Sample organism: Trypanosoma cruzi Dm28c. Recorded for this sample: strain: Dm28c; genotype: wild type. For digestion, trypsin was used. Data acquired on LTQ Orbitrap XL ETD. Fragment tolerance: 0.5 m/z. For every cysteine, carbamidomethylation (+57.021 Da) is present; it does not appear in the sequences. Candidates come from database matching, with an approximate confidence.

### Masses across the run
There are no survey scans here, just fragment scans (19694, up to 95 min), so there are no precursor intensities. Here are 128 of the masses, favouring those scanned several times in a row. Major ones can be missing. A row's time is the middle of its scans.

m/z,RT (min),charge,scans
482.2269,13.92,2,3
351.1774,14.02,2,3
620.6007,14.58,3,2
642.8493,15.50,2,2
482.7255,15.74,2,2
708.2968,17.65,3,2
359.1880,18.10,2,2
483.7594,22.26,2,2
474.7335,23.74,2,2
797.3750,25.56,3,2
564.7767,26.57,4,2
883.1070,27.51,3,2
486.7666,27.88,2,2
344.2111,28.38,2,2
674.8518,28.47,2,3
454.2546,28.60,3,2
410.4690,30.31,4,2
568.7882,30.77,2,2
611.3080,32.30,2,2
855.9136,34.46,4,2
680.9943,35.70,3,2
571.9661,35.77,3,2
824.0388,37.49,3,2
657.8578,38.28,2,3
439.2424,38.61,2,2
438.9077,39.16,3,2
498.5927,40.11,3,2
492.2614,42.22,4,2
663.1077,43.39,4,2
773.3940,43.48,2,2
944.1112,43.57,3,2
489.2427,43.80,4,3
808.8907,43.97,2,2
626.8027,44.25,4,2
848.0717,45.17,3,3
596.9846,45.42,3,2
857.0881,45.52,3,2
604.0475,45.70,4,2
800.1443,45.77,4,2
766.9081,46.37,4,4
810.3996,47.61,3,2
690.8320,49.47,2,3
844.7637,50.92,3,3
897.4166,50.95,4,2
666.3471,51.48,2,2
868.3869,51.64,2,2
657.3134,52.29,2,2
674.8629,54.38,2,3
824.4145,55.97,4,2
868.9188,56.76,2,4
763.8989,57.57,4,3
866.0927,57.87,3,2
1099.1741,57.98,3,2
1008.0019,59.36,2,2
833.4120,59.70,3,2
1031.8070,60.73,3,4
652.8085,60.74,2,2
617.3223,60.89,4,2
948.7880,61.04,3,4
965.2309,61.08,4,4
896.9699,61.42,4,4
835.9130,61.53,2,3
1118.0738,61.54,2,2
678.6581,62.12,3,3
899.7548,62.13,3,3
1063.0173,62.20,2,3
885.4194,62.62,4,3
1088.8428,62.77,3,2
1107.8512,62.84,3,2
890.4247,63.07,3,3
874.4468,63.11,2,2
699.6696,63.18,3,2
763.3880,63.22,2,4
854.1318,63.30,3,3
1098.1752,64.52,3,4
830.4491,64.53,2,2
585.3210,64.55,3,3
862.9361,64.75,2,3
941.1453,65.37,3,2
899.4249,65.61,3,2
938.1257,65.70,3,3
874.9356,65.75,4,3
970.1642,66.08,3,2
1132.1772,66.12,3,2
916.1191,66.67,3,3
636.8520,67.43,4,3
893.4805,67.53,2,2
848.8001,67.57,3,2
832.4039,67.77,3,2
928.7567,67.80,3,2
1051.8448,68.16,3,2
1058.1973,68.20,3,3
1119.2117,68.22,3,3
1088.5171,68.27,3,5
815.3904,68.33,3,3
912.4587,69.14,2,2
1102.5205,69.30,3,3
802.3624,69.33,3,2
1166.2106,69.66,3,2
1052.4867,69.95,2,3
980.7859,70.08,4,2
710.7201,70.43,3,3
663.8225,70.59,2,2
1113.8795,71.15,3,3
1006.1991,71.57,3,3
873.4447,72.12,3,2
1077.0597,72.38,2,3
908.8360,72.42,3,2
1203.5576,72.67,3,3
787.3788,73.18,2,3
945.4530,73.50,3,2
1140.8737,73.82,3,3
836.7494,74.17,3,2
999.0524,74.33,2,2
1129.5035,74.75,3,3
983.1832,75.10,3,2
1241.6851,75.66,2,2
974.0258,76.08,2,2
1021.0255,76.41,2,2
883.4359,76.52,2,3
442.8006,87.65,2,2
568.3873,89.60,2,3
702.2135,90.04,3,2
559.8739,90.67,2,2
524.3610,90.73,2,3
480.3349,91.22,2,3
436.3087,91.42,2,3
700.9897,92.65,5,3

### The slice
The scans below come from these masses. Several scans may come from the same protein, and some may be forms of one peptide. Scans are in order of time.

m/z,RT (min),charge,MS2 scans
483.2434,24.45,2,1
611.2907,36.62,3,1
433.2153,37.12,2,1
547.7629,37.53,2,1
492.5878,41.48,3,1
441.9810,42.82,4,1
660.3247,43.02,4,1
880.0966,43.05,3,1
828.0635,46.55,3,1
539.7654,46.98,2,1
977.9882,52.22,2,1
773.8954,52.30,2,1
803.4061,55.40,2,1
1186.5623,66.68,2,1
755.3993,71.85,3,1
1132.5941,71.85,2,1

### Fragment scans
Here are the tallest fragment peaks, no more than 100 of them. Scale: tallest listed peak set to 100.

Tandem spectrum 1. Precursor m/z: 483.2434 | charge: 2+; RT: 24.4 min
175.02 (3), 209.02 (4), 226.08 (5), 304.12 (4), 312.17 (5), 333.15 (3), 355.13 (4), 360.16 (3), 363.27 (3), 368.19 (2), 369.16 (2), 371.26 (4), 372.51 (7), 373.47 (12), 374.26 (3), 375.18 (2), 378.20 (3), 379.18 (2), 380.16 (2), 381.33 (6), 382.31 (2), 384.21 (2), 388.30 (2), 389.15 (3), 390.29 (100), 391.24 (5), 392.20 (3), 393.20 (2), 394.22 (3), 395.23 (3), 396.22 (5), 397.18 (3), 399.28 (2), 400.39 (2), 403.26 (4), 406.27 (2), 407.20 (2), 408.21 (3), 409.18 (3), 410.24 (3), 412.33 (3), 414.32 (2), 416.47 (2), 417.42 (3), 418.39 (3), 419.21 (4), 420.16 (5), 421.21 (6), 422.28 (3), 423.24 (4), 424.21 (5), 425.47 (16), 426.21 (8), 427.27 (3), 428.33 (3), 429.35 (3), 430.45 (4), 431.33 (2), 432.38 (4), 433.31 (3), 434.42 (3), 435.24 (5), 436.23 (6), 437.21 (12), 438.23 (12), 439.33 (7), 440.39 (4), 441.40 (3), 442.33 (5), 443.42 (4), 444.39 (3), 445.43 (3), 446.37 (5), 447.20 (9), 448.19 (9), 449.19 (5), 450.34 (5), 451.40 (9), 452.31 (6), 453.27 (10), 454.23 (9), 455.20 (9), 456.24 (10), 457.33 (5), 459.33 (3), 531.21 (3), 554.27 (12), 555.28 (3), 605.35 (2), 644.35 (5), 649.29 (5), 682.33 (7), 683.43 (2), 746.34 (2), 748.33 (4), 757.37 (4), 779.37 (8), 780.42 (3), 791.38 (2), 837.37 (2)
Explained peaks: 175.02 = y1; 312.17 = y2; 554.27 = y4; 682.33 = y5; 779.37 = y6; 390.29 = y6(2+); 791.38 = b7; 425.47 = y3 or y7(2+); 555.28 = y4 iso1; 683.43 = y5 iso1; 780.42 = y6 iso1
First choice: DAPQELHR - highly likely, 90%

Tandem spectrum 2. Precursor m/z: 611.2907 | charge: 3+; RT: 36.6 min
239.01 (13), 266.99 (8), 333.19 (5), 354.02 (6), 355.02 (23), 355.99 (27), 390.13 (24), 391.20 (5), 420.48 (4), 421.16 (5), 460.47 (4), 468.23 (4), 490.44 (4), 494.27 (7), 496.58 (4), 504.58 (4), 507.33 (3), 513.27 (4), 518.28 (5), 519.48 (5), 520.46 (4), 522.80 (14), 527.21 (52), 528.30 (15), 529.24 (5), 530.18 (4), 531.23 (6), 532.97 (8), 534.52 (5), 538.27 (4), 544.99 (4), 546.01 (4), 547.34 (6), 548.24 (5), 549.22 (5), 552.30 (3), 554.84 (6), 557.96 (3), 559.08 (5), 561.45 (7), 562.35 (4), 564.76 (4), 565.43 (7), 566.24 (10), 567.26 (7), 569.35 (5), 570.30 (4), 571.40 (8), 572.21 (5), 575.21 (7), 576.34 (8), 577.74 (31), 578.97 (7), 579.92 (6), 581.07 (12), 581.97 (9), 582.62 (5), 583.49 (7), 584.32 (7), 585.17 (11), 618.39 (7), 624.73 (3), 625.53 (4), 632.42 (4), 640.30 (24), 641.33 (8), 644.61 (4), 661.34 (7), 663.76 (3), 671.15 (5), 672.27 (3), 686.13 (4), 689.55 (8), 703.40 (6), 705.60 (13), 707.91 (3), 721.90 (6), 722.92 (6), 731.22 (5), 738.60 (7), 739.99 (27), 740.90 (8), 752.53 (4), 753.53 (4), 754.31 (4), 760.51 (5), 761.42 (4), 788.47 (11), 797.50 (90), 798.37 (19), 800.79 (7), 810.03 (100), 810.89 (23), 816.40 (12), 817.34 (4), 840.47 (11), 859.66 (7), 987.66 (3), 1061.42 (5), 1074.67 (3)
Explained peaks: 333.19 = y3; 390.13 = y4; 527.21 = y5; 640.30 = y6; 840.47 = y8; 581.07 = y11(2+); 624.73 = y12(2+); 689.55 = y13(2+); 739.99 = y14(2+); 797.50 = y15(2+); 577.74 = y16(3+); 239.01 = b2; 354.02 = b3; 671.15 = b6; 788.47 = y15-H2O(2+); 566.24 = b5-H2O; 391.20 = y4 iso1; 528.30 = y5 iso1; 641.33 = y6 iso1
First choice: THDTESSSFSLLHGSAR - almost certain, 99%

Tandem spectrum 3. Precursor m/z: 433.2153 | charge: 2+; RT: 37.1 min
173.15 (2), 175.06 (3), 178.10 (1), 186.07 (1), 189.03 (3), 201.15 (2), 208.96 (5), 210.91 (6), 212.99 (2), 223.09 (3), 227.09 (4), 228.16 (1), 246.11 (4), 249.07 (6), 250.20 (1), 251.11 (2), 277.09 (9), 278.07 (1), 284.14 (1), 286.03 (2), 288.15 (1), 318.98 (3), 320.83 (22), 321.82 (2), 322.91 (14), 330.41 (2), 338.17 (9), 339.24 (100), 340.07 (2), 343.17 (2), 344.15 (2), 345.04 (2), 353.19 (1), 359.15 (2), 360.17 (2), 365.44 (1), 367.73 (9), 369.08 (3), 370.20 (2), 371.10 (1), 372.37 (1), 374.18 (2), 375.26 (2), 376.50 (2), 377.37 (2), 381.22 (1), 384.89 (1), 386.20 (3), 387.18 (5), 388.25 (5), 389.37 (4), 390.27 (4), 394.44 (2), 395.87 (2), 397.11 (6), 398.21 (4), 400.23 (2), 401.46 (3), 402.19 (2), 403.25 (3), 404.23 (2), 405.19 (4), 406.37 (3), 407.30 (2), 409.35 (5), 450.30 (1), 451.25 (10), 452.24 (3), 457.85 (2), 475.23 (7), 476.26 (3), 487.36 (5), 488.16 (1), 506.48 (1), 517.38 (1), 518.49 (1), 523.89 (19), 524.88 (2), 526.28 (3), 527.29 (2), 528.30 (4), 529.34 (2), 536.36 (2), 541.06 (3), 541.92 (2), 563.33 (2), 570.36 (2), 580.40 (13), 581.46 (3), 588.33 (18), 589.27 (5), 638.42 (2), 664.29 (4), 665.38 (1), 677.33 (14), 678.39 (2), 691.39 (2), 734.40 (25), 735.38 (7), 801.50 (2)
Explained peaks: 175.06 = y1; 338.17 = y2; 451.25 = y3; 580.40 = y4; 677.33 = y5; 339.24 = y5(2+); 734.40 = y6; 367.73 = y6(2+); 189.03 = b2; 528.30 = b5; 397.11 = b4-H2O; 387.18 = a4; 452.24 = y3 iso1; 581.46 = y4 iso1; 678.39 = y5 iso1; 735.38 = y6 iso1
First choice: MGPEIYR - almost certain, 99%

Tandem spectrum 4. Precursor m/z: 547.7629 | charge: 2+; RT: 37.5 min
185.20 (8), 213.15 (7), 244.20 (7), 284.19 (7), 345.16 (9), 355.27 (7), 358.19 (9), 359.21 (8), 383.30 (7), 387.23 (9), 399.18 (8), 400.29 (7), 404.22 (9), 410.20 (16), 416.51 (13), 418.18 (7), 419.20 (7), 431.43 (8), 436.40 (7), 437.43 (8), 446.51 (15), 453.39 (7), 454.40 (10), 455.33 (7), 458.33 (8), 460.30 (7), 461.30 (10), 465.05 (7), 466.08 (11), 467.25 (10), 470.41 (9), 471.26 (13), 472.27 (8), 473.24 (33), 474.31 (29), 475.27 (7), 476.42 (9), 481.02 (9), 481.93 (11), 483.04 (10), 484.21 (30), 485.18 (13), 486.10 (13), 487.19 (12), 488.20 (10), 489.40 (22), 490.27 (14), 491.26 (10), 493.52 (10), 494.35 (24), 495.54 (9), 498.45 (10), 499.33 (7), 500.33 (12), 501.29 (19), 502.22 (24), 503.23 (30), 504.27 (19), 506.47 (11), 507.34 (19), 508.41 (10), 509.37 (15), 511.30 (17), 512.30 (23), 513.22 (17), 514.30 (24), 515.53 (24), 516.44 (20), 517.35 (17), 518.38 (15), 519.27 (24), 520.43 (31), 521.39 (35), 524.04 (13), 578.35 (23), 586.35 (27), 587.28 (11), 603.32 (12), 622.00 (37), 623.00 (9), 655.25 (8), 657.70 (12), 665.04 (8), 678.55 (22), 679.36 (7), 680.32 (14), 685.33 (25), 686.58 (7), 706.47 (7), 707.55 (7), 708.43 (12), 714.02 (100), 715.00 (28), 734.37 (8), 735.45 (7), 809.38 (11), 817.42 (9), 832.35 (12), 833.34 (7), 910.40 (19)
Explained peaks: 244.20 = y2; 358.19 = y3; 473.24 = y4; 586.35 = y5; 685.33 = y6; 832.35 = y7; 410.20 = b3; 622.00 = b5; 587.28 = y5 iso1; 623.00 = b5 iso1
First choice: FDM(ox)VIDNPK - highly likely, 90%

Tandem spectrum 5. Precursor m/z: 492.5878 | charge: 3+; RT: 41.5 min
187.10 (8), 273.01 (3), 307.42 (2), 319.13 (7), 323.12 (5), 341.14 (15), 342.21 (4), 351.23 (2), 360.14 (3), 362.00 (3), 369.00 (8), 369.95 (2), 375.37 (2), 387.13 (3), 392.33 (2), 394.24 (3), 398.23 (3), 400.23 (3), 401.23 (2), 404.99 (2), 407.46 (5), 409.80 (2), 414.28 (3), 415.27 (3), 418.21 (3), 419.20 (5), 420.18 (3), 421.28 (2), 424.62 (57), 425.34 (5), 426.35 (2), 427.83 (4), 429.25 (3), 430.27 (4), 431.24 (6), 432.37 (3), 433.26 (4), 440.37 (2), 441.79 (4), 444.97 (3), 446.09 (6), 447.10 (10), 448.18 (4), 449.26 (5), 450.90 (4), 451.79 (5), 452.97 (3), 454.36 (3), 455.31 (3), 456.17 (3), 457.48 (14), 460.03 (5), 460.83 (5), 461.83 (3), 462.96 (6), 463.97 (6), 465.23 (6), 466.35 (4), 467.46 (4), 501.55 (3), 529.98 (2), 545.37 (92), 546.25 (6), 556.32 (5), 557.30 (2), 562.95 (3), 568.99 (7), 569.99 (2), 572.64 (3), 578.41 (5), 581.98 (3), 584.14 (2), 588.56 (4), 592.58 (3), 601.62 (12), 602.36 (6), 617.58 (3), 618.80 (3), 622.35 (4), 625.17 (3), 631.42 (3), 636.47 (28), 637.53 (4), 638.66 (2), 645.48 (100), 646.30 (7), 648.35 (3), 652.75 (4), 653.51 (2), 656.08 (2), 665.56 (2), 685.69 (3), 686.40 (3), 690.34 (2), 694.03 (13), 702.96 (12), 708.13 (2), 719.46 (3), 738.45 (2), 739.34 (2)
Explained peaks: 398.23 = y3; 556.32 = y5; 545.37 = y10(2+); 601.62 = y11(2+); 645.48 = y12(2+); 702.96 = y13(2+); 187.10 = b2; 636.47 = y12-H2O(2+); 694.03 = y13-H2O(2+); 369.00 = b4-H2O; 369.95 = b4-H2O iso1
First choice: ADSISLAVYSANHK - almost certain, 99%

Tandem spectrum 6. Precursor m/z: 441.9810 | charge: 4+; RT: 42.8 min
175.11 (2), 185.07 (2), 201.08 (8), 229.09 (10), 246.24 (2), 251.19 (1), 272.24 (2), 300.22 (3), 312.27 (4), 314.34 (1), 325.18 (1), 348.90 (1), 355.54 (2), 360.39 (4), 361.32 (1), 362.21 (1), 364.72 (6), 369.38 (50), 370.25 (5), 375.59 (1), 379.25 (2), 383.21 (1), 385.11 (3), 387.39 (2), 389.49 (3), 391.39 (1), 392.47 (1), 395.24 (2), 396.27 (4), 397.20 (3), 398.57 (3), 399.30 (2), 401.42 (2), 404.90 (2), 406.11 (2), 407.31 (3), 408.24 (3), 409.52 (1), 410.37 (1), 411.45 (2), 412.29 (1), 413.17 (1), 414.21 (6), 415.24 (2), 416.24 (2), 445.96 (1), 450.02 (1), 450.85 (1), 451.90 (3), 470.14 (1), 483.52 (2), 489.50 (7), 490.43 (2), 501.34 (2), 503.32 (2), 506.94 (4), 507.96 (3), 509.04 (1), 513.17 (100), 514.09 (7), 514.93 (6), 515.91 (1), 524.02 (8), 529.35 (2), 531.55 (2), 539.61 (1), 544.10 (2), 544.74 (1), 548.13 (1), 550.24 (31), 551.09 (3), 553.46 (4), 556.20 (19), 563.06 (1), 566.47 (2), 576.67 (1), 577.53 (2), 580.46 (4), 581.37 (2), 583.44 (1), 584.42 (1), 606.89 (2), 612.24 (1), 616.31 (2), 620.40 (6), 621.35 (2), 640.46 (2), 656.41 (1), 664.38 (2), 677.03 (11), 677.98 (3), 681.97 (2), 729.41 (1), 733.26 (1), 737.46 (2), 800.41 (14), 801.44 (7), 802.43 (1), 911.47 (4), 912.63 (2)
Explained peaks: 175.11 = y1; 312.27 = y2; 553.46 = y4; 369.38 = y6(2+); 620.40 = y10(2+); 677.03 = y11(2+); 513.17 = y13(3+); 556.20 = y14(3+); 229.09 = b2; 300.22 = b3; 606.89 = b11(2+); 407.31 = y3-H2O; 550.24 = y14-H2O(3+)
First choice: VEALLSHYDPSQLHR - almost certain, 99%

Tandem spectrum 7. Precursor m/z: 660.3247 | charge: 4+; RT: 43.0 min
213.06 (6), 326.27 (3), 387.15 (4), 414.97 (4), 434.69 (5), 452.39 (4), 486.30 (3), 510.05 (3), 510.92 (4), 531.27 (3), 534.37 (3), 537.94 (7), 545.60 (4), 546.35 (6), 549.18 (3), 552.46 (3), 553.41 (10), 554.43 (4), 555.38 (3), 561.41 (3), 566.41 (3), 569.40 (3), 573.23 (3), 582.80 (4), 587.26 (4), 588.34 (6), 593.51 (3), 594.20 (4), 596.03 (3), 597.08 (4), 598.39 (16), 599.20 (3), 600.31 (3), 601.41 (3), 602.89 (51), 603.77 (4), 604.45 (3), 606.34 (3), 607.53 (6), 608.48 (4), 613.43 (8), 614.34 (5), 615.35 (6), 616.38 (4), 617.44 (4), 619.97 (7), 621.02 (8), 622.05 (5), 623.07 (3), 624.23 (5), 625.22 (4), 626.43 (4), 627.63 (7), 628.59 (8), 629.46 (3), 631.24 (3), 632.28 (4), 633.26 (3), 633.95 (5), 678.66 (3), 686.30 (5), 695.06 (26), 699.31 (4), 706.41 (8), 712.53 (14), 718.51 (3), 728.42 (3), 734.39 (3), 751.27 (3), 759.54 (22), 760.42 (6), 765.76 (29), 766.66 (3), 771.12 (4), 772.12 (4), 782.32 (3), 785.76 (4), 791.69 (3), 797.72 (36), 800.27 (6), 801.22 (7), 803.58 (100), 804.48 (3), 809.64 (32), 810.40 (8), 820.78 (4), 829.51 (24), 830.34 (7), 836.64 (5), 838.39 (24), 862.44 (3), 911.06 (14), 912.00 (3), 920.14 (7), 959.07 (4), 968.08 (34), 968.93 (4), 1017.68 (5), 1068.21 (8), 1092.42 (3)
Explained peaks: 588.34 = y4; 602.89 = y10(2+); 695.06 = y12(2+); 759.54 = y13(2+); 838.39 = y15(2+); 326.27 = b3; 486.30 = b4; 587.26 = b5; 829.51 = y15-H2O(2+); 911.06 = y16-H2O(2+); 712.53 = y19-H2O(3+); 765.76 = y20-H2O(3+); 803.58 = y21-H2O(3+); 553.41 = y9(2+) or y15-H2O(3+); 809.64 = y21(3+) or y14(2+); 968.08 = y17-H2O(2+) or b18(2+)
First choice: IVLCTVNYGTESPVSDAEDEKRR - almost certain, 99%

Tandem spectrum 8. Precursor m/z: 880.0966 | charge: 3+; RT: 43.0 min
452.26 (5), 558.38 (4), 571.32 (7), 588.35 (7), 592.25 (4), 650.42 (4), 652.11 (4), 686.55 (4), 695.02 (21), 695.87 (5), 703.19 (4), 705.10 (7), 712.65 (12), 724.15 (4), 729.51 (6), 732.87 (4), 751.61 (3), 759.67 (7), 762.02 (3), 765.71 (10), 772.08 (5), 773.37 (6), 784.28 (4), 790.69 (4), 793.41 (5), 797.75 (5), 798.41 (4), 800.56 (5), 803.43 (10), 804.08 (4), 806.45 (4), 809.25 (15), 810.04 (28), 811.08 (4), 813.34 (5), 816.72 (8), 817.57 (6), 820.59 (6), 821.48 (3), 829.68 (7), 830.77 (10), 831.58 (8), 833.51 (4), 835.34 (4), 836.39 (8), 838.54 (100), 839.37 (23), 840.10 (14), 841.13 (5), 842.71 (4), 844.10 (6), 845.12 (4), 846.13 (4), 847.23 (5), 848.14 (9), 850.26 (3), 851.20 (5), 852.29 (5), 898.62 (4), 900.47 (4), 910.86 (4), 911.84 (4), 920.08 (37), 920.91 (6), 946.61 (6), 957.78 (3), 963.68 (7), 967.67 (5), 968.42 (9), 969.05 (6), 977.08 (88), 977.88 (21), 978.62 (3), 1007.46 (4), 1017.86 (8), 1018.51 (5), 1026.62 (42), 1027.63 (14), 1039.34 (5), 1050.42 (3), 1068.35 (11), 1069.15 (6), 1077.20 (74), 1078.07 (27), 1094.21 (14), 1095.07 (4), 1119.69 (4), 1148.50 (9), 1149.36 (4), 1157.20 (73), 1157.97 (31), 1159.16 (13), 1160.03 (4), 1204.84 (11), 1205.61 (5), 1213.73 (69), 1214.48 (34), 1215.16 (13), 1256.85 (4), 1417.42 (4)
Same neutral mass as scan 7, at another charge and at about the same time. The peaks in common include that scan's y4, y12(2+) and y15(2+).
Explained peaks: 588.35 = y4; 1018.51 = y8; 695.02 = y12(2+); 810.04 = y14(2+); 838.54 = y15(2+); 920.08 = y16(2+); 977.08 = y17(2+); 1026.62 = y18(2+); 1077.20 = y19(2+); 1157.20 = y20(2+); 1213.73 = y21(2+); 800.56 = b7; 1068.35 = y19-H2O(2+) or y19-NH3(2+); 1148.50 = y20-NH3(2+) or y20-H2O(2+); 1204.84 = y21-H2O(2+) or y10
First choice: IVLCTVNYGTESPVSDAEDEKRR - almost certain, 99%

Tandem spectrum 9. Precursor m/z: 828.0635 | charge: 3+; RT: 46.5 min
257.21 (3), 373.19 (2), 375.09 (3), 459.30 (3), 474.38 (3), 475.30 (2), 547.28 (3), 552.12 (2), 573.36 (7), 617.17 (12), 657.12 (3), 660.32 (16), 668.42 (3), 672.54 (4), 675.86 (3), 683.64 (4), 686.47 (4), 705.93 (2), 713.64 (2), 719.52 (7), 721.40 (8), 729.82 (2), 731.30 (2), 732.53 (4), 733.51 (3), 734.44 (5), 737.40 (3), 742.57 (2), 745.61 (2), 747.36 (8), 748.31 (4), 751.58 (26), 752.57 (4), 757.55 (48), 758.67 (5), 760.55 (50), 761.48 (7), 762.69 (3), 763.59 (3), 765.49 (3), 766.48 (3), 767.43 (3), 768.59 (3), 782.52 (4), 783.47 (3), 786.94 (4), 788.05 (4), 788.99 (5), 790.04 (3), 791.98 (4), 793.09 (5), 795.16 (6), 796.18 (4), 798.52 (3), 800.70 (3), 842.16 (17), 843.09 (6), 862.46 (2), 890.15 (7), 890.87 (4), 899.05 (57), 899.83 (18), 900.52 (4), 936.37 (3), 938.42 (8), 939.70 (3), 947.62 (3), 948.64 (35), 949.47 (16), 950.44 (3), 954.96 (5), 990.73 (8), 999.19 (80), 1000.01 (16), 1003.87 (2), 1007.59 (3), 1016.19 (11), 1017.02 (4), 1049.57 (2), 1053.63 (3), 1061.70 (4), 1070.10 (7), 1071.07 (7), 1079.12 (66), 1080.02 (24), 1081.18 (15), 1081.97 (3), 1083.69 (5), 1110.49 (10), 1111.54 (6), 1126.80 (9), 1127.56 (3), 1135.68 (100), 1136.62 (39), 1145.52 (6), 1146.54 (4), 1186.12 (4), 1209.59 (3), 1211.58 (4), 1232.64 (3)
Relative to scan 8, the neutral mass is about 156.10 Da lighter. Moved by the same mass, divided by the ion's charge: that scan's y8 to 862.46 (y7 here), y15(2+) to 760.55 (y14(2+) here), y16(2+) to 842.16 (y15(2+) here), y17(2+) to 899.05 (y16(2+) here), y18(2+) to 948.64 (y17(2+) here).
Explained peaks: 547.28 = y4; 747.36 = y6; 862.46 = y7; 760.55 = y14(2+); 842.16 = y15(2+); 899.05 = y16(2+); 948.64 = y17(2+); 999.19 = y18(2+); 1079.12 = y19(2+); 1135.68 = y20(2+); 757.55 = y20(3+); 686.47 = b6; 1126.80 = y20-H2O(2+); 617.17 = y11(2+) or b11-H2O(2+); 660.32 = b12-H2O(2+) or y18-H2O(3+); 751.58 = y14-H2O(2+) or y20-H2O(3+); 748.31 = y6 iso1
First choice: IVLCTVNYGTESPVSDAEDEKR - almost certain, 99%

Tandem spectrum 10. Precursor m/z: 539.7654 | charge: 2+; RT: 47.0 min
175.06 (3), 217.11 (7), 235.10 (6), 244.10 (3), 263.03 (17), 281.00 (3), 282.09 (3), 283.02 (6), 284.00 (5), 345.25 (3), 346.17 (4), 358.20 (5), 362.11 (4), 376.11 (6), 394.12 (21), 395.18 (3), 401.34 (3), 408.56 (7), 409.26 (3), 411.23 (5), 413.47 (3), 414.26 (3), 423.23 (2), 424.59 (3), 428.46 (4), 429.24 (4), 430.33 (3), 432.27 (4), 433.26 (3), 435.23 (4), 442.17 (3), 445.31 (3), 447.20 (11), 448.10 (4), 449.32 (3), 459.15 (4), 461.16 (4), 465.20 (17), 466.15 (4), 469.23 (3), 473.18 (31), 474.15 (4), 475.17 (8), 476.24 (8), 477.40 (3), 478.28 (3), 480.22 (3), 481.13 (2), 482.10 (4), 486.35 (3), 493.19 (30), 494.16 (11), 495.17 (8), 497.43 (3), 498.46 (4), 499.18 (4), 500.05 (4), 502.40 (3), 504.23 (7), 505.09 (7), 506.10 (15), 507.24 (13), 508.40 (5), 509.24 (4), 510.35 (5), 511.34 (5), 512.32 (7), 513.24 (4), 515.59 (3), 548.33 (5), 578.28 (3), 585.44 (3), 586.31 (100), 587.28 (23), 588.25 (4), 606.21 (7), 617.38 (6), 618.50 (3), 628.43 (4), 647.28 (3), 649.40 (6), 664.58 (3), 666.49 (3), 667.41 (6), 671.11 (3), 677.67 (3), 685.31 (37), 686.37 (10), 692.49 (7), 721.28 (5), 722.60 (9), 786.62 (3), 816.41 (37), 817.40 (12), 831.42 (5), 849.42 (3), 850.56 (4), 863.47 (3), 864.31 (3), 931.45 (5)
Compared with scan 4, the neutral mass is about 15.99 Da lighter. Shared peaks include that scan's y2, y3, y4, y5 and y6. Moved by the same mass: that scan's b3 to 394.12, b5 to 606.21, y7 to 816.41.
Explained peaks: 244.10 = y2; 358.20 = y3; 473.18 = y4; 586.31 = y5; 685.31 = y6; 816.41 = y7; 931.45 = y8; 263.03 = b2; 394.12 = b3; 493.19 = b4; 606.21 = b5; 721.28 = b6; 376.11 = b3-H2O; 475.17 = b4-H2O; 235.10 = a2; 465.20 = a4; 395.18 = b3 iso1; 474.15 = y4 iso1; 494.16 = b4 iso1; 587.28 = y5 iso1; 686.37 = y6 iso1; 817.40 = y7 iso1
First choice: FDMVIDNPK - almost certain, 99%

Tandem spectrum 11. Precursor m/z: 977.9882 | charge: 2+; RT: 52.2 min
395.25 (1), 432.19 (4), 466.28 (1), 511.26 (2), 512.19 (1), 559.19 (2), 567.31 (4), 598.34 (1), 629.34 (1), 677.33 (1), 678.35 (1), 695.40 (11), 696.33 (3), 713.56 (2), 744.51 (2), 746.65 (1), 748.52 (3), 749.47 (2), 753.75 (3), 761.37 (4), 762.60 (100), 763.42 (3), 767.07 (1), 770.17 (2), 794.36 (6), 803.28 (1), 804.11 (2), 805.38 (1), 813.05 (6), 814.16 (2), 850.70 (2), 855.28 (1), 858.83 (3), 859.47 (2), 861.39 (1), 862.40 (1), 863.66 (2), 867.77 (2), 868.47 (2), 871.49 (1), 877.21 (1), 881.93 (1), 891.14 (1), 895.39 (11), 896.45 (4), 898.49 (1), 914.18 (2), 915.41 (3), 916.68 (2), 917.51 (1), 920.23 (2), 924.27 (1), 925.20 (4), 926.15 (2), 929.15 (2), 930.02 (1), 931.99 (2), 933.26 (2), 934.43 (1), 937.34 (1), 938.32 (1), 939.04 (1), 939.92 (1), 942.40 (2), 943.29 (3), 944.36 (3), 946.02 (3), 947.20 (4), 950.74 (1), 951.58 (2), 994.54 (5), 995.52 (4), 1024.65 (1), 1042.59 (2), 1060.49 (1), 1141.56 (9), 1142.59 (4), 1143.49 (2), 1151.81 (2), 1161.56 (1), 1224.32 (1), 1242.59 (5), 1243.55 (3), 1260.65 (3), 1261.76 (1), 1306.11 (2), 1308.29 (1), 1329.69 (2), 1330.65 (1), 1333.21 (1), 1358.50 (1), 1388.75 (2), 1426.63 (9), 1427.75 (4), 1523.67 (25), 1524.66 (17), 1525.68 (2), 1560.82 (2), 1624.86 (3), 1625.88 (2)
Explained peaks: 567.31 = y5; 695.40 = y6; 794.36 = y7; 895.39 = y8; 994.54 = y9; 1141.56 = y10; 1426.63 = y13; 1523.67 = y14; 762.60 = y14(2+); 1624.86 = y15; 813.05 = y15(2+); 942.40 = y17(2+); 432.19 = b4; 1260.65 = b12; 896.45 = y8 iso1; 995.52 = y9 iso1; 1142.59 = y10 iso1; 1261.76 = b12 iso1; 1427.75 = y13 iso1; 1524.66 = y14 iso1; 1625.88 = y15 iso1
First choice: AMQTPPSTFVTVQTAYGR - almost certain, 99%

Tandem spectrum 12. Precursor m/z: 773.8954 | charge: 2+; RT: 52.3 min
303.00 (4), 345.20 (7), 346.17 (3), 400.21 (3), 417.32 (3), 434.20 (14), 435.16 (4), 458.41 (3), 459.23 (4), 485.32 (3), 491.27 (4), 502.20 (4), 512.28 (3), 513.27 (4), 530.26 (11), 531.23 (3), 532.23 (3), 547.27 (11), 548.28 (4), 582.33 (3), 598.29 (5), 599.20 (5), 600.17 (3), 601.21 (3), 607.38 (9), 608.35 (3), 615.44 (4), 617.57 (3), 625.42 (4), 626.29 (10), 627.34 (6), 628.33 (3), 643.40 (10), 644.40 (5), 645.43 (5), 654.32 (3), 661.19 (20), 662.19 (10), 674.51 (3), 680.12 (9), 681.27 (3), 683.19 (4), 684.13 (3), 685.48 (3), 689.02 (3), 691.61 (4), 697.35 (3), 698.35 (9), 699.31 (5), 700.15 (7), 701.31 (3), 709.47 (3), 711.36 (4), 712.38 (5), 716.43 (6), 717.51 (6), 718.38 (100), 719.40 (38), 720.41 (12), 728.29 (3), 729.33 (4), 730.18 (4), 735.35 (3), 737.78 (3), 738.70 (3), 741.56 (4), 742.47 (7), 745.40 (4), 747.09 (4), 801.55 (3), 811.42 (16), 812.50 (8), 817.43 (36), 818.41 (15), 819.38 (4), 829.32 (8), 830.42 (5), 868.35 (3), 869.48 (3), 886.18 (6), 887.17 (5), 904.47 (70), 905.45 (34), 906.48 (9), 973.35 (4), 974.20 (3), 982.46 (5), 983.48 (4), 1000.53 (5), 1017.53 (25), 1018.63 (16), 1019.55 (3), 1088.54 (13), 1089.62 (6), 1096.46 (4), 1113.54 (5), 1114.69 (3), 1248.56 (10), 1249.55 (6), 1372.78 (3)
Explained peaks: 434.20 = y3; 547.27 = y4; 661.19 = y5; 718.38 = y6; 817.43 = y7; 904.47 = y8; 1017.53 = y9; 1088.54 = y10; 1248.56 = y11; 459.23 = b4; 530.26 = b5; 643.40 = b6; 829.32 = b8; 1113.54 = b11; 1372.78 = b13; 512.28 = b5-H2O; 513.27 = b5-NH3; 626.29 = b6-NH3; 712.38 = b7-H2O; 811.42 = b8-H2O; 868.35 = b9-H2O; 869.48 = b9-NH3; 982.46 = b10-H2O; 1096.46 = b11-NH3; 502.20 = a5; 435.16 = y3 iso1; 531.23 = b5 iso1; 548.28 = y4 iso1; 644.40 = b6 iso1; 662.19 = y5 iso1; 719.40 = y6 iso1; 812.50 = b8-H2O iso1; 818.41 = y7 iso1; 830.42 = b8 iso1; 905.45 = y8 iso1; 1018.63 = y9 iso1; 1089.62 = y10 iso1; 1114.69 = b11 iso1; 1249.55 = y11 iso1
First choice: IGQCALSVGNLMQR - almost certain, 99%

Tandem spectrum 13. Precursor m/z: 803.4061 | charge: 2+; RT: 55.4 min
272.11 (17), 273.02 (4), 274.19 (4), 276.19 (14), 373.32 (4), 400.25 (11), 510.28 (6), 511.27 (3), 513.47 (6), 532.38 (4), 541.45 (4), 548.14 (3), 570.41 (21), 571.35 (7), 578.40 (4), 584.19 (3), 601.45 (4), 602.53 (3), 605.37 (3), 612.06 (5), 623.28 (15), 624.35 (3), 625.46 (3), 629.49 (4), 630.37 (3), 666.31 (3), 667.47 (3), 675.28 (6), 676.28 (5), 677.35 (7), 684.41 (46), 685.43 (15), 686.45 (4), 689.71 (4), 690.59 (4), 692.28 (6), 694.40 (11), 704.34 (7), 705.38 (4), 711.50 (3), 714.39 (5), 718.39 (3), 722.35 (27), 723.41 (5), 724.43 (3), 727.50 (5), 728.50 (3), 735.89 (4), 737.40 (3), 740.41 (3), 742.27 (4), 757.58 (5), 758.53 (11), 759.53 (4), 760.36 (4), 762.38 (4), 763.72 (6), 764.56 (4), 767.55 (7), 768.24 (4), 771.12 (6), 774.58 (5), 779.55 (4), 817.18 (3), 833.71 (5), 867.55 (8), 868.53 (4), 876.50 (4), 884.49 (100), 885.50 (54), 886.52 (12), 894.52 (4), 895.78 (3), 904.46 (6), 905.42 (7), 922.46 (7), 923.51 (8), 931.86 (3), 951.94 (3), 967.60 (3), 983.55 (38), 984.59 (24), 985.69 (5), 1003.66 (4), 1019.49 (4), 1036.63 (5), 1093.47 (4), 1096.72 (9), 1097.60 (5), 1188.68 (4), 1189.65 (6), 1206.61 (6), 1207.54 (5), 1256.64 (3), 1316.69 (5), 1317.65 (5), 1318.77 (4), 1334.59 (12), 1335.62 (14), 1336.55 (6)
Explained peaks: 272.11 = y2; 400.25 = y3; 513.47 = y4; 570.41 = y5; 684.41 = y6; 884.49 = y8; 983.55 = y9; 1096.72 = y10; 1256.64 = y11; 510.28 = b4; 623.28 = b5; 722.35 = b6; 922.46 = b8; 1036.63 = b9; 1093.47 = b10; 1206.61 = b11; 1334.59 = b12; 867.55 = y8-NH3; 704.34 = b6-H2O; 904.46 = b8-H2O; 1019.49 = b9-NH3; 1188.68 = b11-H2O; 1189.65 = b11-NH3; 1316.69 = b12-H2O; 1317.65 = b12-NH3; 694.40 = a6; 571.35 = y5 iso1; 624.35 = b5 iso1; 685.43 = y6 iso1; 705.38 = b6-H2O iso1; 723.41 = b6 iso1; 868.53 = y8-NH3 iso1; 885.50 = y8 iso1; 984.59 = y9 iso1; 1097.60 = y10 iso1; 1207.54 = b11 iso1; 1318.77 = b12-NH3 iso1
First choice: YGECLVSLNGLQPR - almost certain, 99%

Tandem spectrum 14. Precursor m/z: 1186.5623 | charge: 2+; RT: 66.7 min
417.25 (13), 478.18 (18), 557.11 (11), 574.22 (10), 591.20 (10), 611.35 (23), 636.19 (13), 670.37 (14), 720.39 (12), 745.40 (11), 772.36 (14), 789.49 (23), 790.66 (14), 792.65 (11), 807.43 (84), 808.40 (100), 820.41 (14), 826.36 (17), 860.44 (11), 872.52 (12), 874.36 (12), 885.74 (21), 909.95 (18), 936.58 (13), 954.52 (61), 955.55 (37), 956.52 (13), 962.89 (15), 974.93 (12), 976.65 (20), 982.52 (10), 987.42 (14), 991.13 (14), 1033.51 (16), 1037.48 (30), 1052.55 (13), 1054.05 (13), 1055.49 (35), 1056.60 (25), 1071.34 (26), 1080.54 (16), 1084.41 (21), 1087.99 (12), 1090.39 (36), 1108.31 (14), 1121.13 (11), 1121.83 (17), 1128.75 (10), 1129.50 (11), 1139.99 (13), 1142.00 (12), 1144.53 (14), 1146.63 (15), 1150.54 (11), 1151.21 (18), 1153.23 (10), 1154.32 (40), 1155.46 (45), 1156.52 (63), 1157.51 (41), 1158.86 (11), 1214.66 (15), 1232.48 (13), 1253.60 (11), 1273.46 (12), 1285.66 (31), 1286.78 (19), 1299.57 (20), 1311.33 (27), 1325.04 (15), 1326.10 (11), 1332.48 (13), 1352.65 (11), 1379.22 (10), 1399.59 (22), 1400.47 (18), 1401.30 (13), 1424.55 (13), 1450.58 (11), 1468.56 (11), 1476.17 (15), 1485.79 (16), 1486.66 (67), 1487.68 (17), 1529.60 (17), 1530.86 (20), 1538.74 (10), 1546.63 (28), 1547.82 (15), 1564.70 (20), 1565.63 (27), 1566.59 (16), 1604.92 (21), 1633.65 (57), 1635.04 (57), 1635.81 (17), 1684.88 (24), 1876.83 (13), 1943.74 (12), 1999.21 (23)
Explained peaks: 611.35 = y5; 807.43 = y7; 954.52 = y8; 1055.49 = y9; 1156.52 = y10; 1285.66 = y11; 1486.66 = y13; 1633.65 = y14; 478.18 = b4; 1564.70 = b13; 1037.48 = y9-H2O; 808.40 = y14-H2O(2+); 1876.83 = y16-NH3; 720.39 = b6-H2O; 1299.57 = b11-NH3; 1546.63 = b13-H2O; 1399.59 = y12 or b12-H2O; 955.55 = y8 iso1; 1056.60 = y9 iso1; 1157.51 = y10 iso1; 1286.78 = y11 iso1; 1487.68 = y13 iso1; 1547.82 = b13-H2O iso1
First choice: FSQDFIFSNETTFPVYTAEK via the M+1 peak - almost certain, 99%

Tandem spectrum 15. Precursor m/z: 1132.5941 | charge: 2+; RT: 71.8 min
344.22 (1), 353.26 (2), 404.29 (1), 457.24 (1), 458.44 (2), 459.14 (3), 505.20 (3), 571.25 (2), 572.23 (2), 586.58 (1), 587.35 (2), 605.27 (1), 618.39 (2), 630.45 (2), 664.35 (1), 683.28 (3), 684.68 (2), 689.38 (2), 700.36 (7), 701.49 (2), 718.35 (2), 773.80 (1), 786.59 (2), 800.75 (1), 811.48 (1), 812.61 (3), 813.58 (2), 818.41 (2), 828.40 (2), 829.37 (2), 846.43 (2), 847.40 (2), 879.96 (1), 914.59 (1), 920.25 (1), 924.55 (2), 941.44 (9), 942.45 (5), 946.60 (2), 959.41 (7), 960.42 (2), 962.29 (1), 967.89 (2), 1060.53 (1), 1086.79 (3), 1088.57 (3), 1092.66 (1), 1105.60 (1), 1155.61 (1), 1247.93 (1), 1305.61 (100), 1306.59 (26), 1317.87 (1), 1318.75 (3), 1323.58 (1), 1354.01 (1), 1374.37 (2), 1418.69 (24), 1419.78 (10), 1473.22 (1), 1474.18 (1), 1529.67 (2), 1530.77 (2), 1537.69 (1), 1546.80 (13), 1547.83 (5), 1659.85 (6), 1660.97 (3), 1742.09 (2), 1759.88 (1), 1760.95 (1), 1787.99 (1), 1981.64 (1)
Explained peaks: 505.20 = y5; 689.38 = y7; 1305.61 = y12; 1418.69 = y13; 1546.80 = y14; 1659.85 = y15; 718.35 = b6; 959.41 = b8; 1155.61 = b10; 1318.75 = b11; 1759.88 = b15; 1529.67 = y14-NH3; 459.14 = b4-H2O; 587.35 = b5-H2O; 700.36 = b6-H2O; 828.40 = b7-H2O; 829.37 = b7-NH3; 941.44 = b8-H2O; 701.49 = b6-H2O iso1; 960.42 = b8 iso1; 1306.59 = y12 iso1; 1419.78 = y13 iso1; 1530.77 = y14-NH3 iso1; 1660.97 = y15 iso1; 1760.95 = b15 iso1
First choice: ESLFQLQLPVYQEALTADAK - almost certain, 99%

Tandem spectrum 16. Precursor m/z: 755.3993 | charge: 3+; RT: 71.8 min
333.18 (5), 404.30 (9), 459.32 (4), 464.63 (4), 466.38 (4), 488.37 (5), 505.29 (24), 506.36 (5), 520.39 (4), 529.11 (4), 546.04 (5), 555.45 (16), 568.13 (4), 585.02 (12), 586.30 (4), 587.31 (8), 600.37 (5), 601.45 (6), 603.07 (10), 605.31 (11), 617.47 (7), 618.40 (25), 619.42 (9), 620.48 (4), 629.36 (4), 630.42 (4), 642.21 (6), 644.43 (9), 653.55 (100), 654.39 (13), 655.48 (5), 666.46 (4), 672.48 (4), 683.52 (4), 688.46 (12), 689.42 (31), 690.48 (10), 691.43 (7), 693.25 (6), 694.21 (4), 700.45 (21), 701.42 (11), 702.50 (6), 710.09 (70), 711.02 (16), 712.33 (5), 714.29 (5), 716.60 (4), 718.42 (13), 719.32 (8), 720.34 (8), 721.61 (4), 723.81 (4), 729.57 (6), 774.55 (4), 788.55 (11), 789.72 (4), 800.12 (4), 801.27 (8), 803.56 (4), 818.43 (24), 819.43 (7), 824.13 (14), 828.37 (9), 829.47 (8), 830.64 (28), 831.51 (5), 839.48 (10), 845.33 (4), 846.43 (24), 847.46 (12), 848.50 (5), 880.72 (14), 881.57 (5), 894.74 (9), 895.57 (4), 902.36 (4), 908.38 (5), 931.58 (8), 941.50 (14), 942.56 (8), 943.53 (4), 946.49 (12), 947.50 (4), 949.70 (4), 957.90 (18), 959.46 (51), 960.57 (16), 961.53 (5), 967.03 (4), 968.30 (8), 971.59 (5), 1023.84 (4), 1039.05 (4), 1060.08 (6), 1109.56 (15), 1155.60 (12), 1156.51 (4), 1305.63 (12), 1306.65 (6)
Same neutral mass as scan 15, at another charge and at about the same time. Recurring here: that scan's b6, b8, b10, y5, y7 and y12.
Explained peaks: 333.18 = y3; 404.30 = y4; 505.29 = y5; 618.40 = y6; 689.42 = y7; 818.43 = y8; 946.49 = y9; 1109.56 = y10; 555.45 = y10(2+); 1305.63 = y12; 653.55 = y12(2+); 710.09 = y13(2+); 830.64 = y15(2+); 894.74 = y16(2+); 968.30 = y17(2+); 605.31 = b5; 718.42 = b6; 846.43 = b7; 959.46 = b8; 1155.60 = b10; 788.55 = b13(2+); 824.13 = b14(2+); 880.72 = b15(2+); 600.37 = y6-H2O; 644.43 = y12-H2O(2+); 587.31 = b5-H2O; 700.45 = b6-H2O; 828.37 = b7-H2O; 941.50 = b8-H2O; 506.36 = y5 iso1; 619.42 = y6 iso1; 690.48 = y7 iso1; 701.42 = b6-H2O iso1; 819.43 = y8 iso1; 847.46 = b7 iso1; 942.56 = b8-H2O iso1; 947.50 = y9 iso1; 960.57 = b8 iso1; 1156.51 = b10 iso1; 1306.65 = y12 iso1
First choice: ESLFQLQLPVYQEALTADAK - almost certain, 99%

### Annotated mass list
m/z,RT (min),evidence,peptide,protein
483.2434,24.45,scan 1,DAPQELHR,C2 domain-containing protein (A0A2V2VNB3)
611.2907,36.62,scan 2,THDTESSSFSLLHGSAR,C2 domain-containing protein (A0A2V2VNB3)
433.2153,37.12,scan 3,MGPEIYR,C2 domain-containing protein (A0A2V2VNB3)
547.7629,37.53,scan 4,FDM(ox)VIDNPK,C2 domain-containing protein (A0A2V2VNB3)
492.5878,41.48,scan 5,ADSISLAVYSANHK,C2 domain-containing protein (A0A2V2VNB3)
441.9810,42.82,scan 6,VEALLSHYDPSQLHR,C2 domain-containing protein (A0A2V2VNB3)
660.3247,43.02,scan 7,IVLCTVNYGTESPVSDAEDEKRR,C2 domain-containing protein (A0A2V2VNB3)
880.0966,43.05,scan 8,IVLCTVNYGTESPVSDAEDEKRR,C2 domain-containing protein (A0A2V2VNB3)
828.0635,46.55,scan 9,IVLCTVNYGTESPVSDAEDEKR,C2 domain-containing protein (A0A2V2VNB3)
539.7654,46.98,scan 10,FDMVIDNPK,C2 domain-containing protein (A0A2V2VNB3)
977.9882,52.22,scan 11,AMQTPPSTFVTVQTAYGR,C2 domain-containing protein (A0A2V2VNB3)
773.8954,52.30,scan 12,IGQCALSVGNLMQR,C2 domain-containing protein (A0A2V2VNB3)
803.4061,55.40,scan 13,YGECLVSLNGLQPR,C2 domain-containing protein (A0A2V2VNB3)
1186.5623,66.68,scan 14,FSQDFIFSNETTFPVYTAEK via the M+1 peak,C2 domain-containing protein (A0A2V2VNB3)
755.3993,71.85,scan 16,ESLFQLQLPVYQEALTADAK,C2 domain-containing protein (A0A2V2VNB3)
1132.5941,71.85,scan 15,ESLFQLQLPVYQEALTADAK,C2 domain-containing protein (A0A2V2VNB3)

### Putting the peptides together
- Scans 1, 2, 3, 4, 5, 6, 7, 8, 9, 10, 11, 12, 13, 14, 15 and 16: 13 peptides of C2 domain-containing protein (C4B63_14g167, A0A2V2VNB3). These scans cover residues 9-25, 131-148, 193-206, 264-271, 355-391, 417-439, 512-518, 524-543, 574-593 and 626-640 of its 1185 residues.